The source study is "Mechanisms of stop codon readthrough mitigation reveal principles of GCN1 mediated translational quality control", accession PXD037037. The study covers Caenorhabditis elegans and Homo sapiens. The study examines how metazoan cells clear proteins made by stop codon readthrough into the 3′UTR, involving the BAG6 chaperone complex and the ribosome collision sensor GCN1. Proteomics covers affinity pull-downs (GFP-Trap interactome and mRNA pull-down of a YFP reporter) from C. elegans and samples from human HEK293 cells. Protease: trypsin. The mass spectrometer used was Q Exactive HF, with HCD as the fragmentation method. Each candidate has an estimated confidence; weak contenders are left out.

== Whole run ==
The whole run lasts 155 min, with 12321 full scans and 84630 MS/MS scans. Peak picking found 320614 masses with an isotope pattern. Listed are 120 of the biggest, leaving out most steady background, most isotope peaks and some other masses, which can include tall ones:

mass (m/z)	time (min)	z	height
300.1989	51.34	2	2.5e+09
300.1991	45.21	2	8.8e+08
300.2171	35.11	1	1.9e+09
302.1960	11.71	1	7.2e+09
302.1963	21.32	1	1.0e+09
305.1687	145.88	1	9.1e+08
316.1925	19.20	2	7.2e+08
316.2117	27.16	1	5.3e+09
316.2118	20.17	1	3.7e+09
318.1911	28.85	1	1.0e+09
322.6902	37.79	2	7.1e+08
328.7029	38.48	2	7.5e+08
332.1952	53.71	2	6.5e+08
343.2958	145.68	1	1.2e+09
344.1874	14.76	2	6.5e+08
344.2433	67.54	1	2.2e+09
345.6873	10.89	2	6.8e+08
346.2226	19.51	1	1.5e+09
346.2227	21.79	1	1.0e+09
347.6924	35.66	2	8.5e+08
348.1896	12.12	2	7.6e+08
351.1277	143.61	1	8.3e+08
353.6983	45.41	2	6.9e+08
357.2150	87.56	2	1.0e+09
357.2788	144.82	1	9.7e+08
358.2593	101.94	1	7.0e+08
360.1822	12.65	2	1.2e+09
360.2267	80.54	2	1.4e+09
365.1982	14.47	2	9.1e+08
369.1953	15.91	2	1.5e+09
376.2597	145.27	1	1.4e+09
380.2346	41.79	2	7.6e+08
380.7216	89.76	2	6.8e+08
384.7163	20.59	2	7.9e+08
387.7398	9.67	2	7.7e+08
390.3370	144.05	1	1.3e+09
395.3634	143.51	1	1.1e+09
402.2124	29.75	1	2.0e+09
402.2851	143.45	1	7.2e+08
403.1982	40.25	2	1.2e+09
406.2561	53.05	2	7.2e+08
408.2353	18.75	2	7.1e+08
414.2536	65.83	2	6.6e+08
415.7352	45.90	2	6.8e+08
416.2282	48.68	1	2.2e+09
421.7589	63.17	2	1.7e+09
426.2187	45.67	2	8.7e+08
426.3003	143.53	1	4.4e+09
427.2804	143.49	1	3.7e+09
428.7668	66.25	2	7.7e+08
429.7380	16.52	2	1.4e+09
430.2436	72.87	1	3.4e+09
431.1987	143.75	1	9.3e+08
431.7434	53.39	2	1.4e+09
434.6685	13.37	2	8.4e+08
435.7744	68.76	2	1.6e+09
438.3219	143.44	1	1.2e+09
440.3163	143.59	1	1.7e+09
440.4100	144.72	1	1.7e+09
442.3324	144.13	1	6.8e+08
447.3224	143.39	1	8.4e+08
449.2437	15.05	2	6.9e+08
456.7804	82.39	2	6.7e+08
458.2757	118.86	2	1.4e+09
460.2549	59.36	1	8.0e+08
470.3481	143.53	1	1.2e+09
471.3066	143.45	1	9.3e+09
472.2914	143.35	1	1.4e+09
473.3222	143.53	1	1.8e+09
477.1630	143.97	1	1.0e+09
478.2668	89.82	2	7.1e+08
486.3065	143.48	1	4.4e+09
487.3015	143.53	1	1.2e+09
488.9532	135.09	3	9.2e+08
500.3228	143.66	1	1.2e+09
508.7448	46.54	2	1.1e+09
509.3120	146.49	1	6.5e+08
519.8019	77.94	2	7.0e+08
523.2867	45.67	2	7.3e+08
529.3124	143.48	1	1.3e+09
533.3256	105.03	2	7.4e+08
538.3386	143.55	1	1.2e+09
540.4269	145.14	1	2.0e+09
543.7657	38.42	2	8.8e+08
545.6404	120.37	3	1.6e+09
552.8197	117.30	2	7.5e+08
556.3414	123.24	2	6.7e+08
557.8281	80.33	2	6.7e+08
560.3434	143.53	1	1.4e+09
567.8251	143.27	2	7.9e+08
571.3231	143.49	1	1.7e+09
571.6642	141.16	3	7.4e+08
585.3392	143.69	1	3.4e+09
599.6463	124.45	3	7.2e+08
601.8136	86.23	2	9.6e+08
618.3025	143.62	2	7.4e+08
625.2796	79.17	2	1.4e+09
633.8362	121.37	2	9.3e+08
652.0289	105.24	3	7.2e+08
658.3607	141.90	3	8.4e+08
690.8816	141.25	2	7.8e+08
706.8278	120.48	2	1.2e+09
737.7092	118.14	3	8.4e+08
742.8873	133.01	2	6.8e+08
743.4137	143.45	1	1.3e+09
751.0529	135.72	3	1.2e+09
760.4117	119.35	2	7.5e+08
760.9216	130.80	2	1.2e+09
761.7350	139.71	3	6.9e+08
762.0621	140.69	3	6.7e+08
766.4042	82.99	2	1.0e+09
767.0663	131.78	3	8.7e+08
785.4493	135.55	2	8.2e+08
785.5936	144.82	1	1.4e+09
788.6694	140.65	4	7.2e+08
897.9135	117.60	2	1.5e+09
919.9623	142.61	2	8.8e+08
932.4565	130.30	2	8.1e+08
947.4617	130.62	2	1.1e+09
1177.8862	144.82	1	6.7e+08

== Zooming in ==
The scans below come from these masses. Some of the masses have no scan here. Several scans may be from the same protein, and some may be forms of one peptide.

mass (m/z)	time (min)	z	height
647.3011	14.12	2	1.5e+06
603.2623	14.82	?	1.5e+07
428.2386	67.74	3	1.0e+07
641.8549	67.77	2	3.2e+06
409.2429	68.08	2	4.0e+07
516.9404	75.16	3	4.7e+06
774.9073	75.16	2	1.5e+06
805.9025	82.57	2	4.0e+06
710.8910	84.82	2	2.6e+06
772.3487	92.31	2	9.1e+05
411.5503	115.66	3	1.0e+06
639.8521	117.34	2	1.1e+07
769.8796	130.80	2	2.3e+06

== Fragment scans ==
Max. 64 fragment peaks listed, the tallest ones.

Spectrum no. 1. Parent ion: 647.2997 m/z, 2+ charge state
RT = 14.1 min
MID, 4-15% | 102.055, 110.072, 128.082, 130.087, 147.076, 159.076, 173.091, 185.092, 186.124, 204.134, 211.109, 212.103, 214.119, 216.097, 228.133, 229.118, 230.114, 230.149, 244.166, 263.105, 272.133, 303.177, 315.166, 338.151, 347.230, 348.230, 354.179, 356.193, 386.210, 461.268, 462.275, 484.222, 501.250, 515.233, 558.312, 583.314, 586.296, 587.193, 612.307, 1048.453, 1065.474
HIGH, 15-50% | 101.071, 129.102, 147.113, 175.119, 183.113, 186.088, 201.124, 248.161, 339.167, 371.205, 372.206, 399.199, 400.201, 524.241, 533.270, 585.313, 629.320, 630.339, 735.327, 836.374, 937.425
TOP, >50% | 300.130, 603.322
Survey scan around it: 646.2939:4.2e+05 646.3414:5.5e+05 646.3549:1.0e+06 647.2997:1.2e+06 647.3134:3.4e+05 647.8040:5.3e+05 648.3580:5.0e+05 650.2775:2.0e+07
First choice: EVQTTSDTERQ
Estimated confidence: 99%
Protein: MARVEL domain-containing protein (drr-1, O02268)
Fragment ions: 147.076 (y1) | 303.177 (y2) | 533.270 (y4) | 735.327 (y6) | 836.374 (y7) | 937.425 (y8) | 1065.474 (y9) | 229.118 (b2) | 1048.453 (y9-NH3) | 524.241 (y9-H2O++) | 211.109 (b2-H2O) | 339.167 (b3-H2O) | 102.055 (a1) | 201.124 (a2) | 101.071 (Q immonium)

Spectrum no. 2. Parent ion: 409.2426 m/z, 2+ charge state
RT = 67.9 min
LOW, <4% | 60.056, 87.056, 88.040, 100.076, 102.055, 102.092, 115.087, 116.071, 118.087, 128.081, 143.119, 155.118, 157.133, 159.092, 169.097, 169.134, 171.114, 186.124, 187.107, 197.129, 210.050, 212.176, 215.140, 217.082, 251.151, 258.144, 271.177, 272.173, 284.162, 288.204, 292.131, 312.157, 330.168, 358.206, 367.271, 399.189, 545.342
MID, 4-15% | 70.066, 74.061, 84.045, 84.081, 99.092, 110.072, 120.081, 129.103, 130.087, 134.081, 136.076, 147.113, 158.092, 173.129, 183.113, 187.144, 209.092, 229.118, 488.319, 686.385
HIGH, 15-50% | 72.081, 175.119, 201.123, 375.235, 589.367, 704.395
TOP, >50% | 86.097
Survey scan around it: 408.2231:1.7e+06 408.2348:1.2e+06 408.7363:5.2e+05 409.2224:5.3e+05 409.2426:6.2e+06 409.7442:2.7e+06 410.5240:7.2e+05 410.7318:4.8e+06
First choice: LDTLSIR
Estimated confidence: 90%
Alternative assignments: IDTLSIR, probability 5%
These differ only by I and L, which have the same mass.
Protein: Probable small nuclear ribonucleoprotein Sm D1 (snr-3, Q10013)
Fragment ions (best match): 175.119 (y1) | 288.204 (y2) | 375.235 (y3) | 488.319 (y4) | 589.367 (y5) | 704.395 (y6) | 229.118 (b2) | 330.168 (b3) | 158.092 (y1-NH3) | 271.177 (y2-NH3) | 358.206 (y3-NH3) | 686.385 (y6-H2O) | 312.157 (b3-H2O) | 201.123 (a2) | 187.144 (internal TL-CO) | 197.129 (internal TL-H2O) | 215.140 (internal TL) | 217.082 (internal DT) | 74.061 (T immonium) | 86.097 (L/I immonium) | 88.040 (D immonium)

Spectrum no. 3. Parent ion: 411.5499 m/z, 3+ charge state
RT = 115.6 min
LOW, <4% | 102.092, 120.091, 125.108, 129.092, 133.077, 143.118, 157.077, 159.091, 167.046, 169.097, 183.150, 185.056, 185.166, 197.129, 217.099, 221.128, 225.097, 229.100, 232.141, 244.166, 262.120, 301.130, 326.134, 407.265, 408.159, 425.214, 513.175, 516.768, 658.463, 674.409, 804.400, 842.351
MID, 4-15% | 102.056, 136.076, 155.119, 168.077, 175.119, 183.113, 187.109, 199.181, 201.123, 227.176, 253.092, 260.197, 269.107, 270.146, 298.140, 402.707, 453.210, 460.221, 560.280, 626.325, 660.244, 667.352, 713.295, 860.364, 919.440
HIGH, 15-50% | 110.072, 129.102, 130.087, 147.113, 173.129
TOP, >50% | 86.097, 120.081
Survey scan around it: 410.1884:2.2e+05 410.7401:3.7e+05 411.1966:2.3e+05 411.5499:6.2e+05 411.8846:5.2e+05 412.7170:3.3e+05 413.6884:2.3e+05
First choice: LSLDHMEFLK
Estimated confidence: 99%
Protein: MAGE domain-containing protein (mage-1, O01549)
Fragment ions: 147.113 (y1) | 260.197 (y2) | 407.265 (y3) | 667.352 (y5) | 804.400 (y6) | 402.707 (y6++) | 919.440 (y7) | 460.221 (y7++) | 516.768 (y8++) | 560.280 (y9++) | 201.123 (b2) | 129.102 (y1-H2O) | 130.087 (y1-NH3) | 183.113 (b2-H2O) | 173.129 (a2) | 225.097 (internal DH-CO) | 253.092 (internal DH) | 269.107 (internal HM) | 408.159 (internal MEF) | 453.210 (internal SLDH) | 513.175 (internal DHME) | 86.097 (L/I immonium) | 102.056 (E immonium) | 110.072 (H immonium) | 120.081 (F immonium)

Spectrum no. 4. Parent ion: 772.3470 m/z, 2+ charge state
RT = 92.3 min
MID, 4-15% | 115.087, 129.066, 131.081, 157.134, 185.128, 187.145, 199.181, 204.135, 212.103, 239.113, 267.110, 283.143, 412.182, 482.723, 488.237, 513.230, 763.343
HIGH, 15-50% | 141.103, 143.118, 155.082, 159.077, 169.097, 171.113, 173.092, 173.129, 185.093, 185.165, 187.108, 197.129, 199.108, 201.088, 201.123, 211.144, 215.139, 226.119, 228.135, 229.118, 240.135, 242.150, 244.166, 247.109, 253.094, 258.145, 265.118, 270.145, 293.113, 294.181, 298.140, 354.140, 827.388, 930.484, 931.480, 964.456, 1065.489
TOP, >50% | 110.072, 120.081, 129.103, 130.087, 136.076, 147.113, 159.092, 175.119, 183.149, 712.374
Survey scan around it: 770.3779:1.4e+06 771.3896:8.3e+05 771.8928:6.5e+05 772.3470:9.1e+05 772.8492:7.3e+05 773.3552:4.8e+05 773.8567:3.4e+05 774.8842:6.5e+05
First choice: EYWTHDPYSAFK
Estimated confidence: 99%
Protein: N-acyl-aliphatic-L-amino acid amidohydrolase (C06A6.4, Q5WRS4)
Fragment ions: 147.113 (y1) | 294.181 (y2) | 712.374 (y6) | 827.388 (y7) | 964.456 (y8) | 482.723 (y8++) | 1065.489 (y9) | 293.113 (b2) | 129.103 (y1-H2O) | 130.087 (y1-NH3) | 265.118 (a2) | 763.343 (prec-H2O++) | 354.140 (internal THD) | 110.072 (H immonium) | 120.081 (F immonium) | 136.076 (Y immonium) | 159.092 (W immonium)

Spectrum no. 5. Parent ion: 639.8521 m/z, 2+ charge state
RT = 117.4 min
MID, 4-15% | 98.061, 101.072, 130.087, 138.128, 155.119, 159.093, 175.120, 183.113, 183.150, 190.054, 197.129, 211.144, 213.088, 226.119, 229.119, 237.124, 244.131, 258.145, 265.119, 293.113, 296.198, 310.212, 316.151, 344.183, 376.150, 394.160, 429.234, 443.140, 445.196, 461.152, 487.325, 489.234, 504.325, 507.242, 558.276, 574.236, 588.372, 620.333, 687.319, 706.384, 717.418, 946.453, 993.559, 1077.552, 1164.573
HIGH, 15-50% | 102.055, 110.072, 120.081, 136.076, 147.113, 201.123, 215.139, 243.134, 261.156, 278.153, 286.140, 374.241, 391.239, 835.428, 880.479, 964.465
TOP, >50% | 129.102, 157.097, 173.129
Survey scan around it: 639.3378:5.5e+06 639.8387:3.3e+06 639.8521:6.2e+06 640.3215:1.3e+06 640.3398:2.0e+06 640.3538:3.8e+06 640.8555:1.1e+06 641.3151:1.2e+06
First choice: GVEIYETLINK
Estimated confidence: 99%
Protein: N-acyl-aliphatic-L-amino acid amidohydrolase (C06A6.4, Q5WRS4)
Fragment ions: 147.113 (y1) | 261.156 (y2) | 374.241 (y3) | 487.325 (y4) | 588.372 (y5) | 717.418 (y6) | 880.479 (y7) | 993.559 (y8) | 157.097 (b2) | 286.140 (b3) | 130.087 (y1-NH3) | 244.131 (y2-NH3) | 129.102 (a2) | 258.145 (a3) | 197.129 (internal TL-H2O) | 215.139 (internal TL) | 229.119 (internal VE) | 243.134 (internal EI) | 265.119 (internal YE-CO) | 293.113 (internal YE) | 344.183 (internal ETL) | 376.150 (internal YET-H2O) | 394.160 (internal YET) | 507.242 (internal IYET) | 102.055 (E immonium) | 136.076 (Y immonium)
Likely co-fragmented peptide: LSIEESDILMK, charge 2, m/z 639.34; its peaks: 201.123 (b2) | 278.153 (y2) | 391.239 (y3) | 504.325 (y4) | 706.384 (y6) | 835.428 (y7) | 964.465 (y8) | 1077.552 (y9)

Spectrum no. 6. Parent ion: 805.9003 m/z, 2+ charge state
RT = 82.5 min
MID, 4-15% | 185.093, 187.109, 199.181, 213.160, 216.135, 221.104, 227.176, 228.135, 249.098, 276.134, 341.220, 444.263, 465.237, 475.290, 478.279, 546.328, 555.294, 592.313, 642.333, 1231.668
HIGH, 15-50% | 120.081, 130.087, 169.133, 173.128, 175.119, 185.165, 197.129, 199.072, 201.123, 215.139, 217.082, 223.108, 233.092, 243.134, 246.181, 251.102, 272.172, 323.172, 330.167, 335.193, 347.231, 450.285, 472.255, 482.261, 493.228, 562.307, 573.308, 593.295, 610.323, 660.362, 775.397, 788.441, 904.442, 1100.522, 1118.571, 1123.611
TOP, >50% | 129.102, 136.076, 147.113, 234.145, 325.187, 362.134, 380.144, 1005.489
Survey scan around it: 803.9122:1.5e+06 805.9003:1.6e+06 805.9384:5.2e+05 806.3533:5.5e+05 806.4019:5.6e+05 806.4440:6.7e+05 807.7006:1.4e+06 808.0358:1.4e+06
First choice: YSELLTEDNAQISK
Estimated confidence: 99%
Protein: a variant or close relative of Tetratricopeptide repeat protein 38 (CELE_Y54G11A.7, Q9XW01)
Fragment ions: 147.113 (y1) | 234.145 (y2) | 347.231 (y3) | 475.290 (y4) | 546.328 (y5) | 660.362 (y6) | 775.397 (y7) | 904.442 (y8) | 1005.489 (y9) | 1118.571 (y10) | 1231.668 (y11) | 251.102 (b2) | 380.144 (b3) | 493.228 (b4) | 129.102 (y1-H2O) | 130.087 (y1-NH3) | 216.135 (y2-H2O) | 233.092 (b2-H2O) | 362.134 (b3-H2O) | 223.108 (a2) | 465.237 (a4) | 173.128 (internal IS-CO) | 197.129 (internal LT-H2O) | 199.072 (internal SE-H2O) | 199.181 (internal LL-CO) | 201.123 (internal IS) | 215.139 (internal LT) | 217.082 (internal SE) | 227.176 (internal LL) | 243.134 (internal EL) | 330.167 (internal SEL) | 136.076 (Y immonium)

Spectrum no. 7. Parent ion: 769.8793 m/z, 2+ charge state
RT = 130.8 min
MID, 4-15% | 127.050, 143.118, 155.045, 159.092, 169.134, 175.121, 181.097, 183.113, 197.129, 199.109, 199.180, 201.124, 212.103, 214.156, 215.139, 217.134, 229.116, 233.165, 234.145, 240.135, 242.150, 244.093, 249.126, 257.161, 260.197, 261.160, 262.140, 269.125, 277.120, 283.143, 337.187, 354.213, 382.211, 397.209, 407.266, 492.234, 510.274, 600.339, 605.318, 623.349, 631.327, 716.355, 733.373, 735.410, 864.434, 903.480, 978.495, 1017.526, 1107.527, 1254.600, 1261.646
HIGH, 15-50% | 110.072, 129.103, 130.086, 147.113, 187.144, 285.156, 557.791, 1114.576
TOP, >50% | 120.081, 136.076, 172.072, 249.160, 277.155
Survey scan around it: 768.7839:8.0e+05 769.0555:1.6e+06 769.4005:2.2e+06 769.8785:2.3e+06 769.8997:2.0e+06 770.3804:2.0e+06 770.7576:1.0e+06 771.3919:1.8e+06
First choice: GNIFENEDNVFLK
Estimated confidence: 99%
Protein: MARVEL domain-containing protein (drr-1, O02268)
Fragment ions: 147.113 (y1) | 260.197 (y2) | 407.266 (y3) | 735.410 (y6) | 978.495 (y8) | 1107.527 (y9) | 1254.600 (y10) | 172.072 (b2) | 285.156 (b3) | 129.103 (y1-H2O) | 130.086 (y1-NH3) | 155.045 (b2-NH3) | 257.161 (a3) | 120.081 (F immonium)

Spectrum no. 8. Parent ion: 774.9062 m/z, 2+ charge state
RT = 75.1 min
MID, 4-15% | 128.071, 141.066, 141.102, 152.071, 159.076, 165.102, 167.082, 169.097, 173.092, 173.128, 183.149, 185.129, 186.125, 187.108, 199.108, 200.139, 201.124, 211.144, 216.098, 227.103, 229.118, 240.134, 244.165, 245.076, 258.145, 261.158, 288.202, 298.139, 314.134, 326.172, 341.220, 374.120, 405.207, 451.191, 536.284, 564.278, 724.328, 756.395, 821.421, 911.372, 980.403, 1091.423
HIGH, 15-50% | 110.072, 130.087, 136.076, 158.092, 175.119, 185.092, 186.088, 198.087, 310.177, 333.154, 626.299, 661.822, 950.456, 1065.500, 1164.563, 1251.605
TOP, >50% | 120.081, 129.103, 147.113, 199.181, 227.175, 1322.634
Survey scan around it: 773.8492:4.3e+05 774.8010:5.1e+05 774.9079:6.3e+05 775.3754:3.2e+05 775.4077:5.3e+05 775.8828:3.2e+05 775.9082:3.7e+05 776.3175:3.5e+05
First choice: LIASVDEFRNEQK
Estimated confidence: 99%
Protein: N-acyl-aliphatic-L-amino acid amidohydrolase (C06A6.4, Q5WRS4)
Fragment ions: 147.113 (y1) | 821.421 (y6) | 950.456 (y7) | 1065.500 (y8) | 1164.563 (y9) | 1251.605 (y10) | 626.299 (y10++) | 1322.634 (y11) | 661.822 (y11++) | 227.175 (b2) | 129.103 (y1-H2O) | 130.087 (y1-NH3) | 258.145 (y2-NH3) | 199.181 (a2) | 141.066 (internal AS-H2O) | 159.076 (internal AS) | 169.097 (internal SV-H2O) | 185.129 (internal IA) | 187.108 (internal SV) | 245.076 (internal DE) | 120.081 (F immonium)

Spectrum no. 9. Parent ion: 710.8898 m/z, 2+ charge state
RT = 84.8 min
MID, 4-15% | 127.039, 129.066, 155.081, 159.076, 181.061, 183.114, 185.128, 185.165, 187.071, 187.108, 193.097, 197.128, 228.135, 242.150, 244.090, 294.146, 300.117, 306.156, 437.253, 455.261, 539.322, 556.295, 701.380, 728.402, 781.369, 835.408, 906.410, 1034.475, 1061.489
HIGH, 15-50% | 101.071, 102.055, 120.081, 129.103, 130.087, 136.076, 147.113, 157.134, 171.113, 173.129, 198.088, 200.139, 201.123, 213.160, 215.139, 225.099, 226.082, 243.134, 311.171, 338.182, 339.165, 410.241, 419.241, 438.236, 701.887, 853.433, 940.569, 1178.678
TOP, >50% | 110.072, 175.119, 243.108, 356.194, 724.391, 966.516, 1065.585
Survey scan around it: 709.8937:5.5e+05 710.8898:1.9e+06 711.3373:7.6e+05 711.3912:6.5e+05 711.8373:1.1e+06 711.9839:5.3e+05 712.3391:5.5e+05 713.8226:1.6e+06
First choice: QNIVIEPAHPFR
Estimated confidence: 99%
Protein: MARVEL domain-containing protein (drr-1, O02268)
Fragment ions: 175.119 (y1) | 419.241 (y3) | 556.295 (y4) | 724.391 (y6) | 853.433 (y7) | 966.516 (y8) | 1065.585 (y9) | 1178.678 (y10) | 243.108 (b2) | 356.194 (b3) | 455.261 (b4) | 225.099 (b2-H2O) | 226.082 (b2-NH3) | 338.182 (b3-H2O) | 339.165 (b3-NH3) | 437.253 (b4-H2O) | 438.236 (b4-NH3) | 101.071 (a1) | 701.887 (prec-H2O++) | 185.165 (internal IV-CO) | 200.139 (internal NI-CO) | 213.160 (internal IV) | 215.139 (internal IE-CO) | 228.135 (internal NI) | 243.134 (internal IE) | 306.156 (internal PAH) | 102.055 (E immonium) | 110.072 (H immonium) | 120.081 (F immonium)

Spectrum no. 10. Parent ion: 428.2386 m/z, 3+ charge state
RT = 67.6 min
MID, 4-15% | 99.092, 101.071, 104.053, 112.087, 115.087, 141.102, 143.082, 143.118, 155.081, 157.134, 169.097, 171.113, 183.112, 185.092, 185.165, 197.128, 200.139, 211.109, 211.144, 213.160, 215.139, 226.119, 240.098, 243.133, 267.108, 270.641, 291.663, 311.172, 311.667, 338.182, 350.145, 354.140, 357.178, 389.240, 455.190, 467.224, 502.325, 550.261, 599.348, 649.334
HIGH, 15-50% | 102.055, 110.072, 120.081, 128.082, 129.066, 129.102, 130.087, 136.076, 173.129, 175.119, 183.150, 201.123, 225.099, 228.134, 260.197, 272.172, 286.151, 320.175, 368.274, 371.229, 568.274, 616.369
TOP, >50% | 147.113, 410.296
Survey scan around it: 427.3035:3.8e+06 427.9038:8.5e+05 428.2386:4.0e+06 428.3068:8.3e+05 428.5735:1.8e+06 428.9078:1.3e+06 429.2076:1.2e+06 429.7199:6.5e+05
First choice: LSHETVNIELK
Estimated confidence: 99%
Protein: Probable small nuclear ribonucleoprotein Sm D1 (snr-3, Q10013)
Fragment ions: 147.113 (y1) | 260.197 (y2) | 389.240 (y3) | 502.325 (y4) | 616.369 (y5) | 201.123 (b2) | 338.182 (b3) | 467.224 (b4) | 568.274 (b5) | 129.102 (y1-H2O) | 130.087 (y1-NH3) | 371.229 (y3-H2O) | 183.112 (b2-H2O) | 320.175 (b3-H2O) | 550.261 (b5-H2O) | 649.334 (b6-H2O) | 173.129 (a2) | 354.140 (internal SHE) | 357.178 (internal NIE) | 455.190 (internal SHET) | 102.055 (E immonium) | 110.072 (H immonium)

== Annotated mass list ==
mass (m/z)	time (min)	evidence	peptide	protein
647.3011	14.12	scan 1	EVQTTSDTERQ	drr-1
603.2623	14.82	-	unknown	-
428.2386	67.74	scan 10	LSHETVNIELK	snr-3
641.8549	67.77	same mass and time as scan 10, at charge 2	LSHETVNIELK	snr-3
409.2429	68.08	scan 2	LDTLSIR	snr-3
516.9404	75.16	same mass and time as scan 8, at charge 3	LIASVDEFRNEQK	C06A6.4
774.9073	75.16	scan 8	LIASVDEFRNEQK	C06A6.4
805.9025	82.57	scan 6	YSELLTEDNAQISK	a variant or close relative of Tetratricopeptide repeat protein 38 (Q9XW01)
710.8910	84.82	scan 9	QNIVIEPAHPFR	drr-1
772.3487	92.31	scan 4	EYWTHDPYSAFK	C06A6.4
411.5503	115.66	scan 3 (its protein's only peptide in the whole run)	LSLDHMEFLK	mage-1 (rests on one peptide)
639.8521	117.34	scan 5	GVEIYETLINK	C06A6.4
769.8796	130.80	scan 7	GNIFENEDNVFLK	drr-1

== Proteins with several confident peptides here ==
- Scans 1, 7 and 9: 3 peptides of MARVEL domain-containing protein (drr-1, O02268). These scans cover residues 5-17 and 146-167 of its 174 residues.
- Scans 2 and 10: 2 peptides of Probable small nuclear ribonucleoprotein Sm D1 (snr-3, Q10013). These scans cover residues 10-20 and 55-61 of its 126 residues.
- Scans 4, 5 and 8: 3 peptides of N-acyl-aliphatic-L-amino acid amidohydrolase (C06A6.4, Q5WRS4). These scans cover residues 83-94, 217-229 and 396-406 of its 411 residues.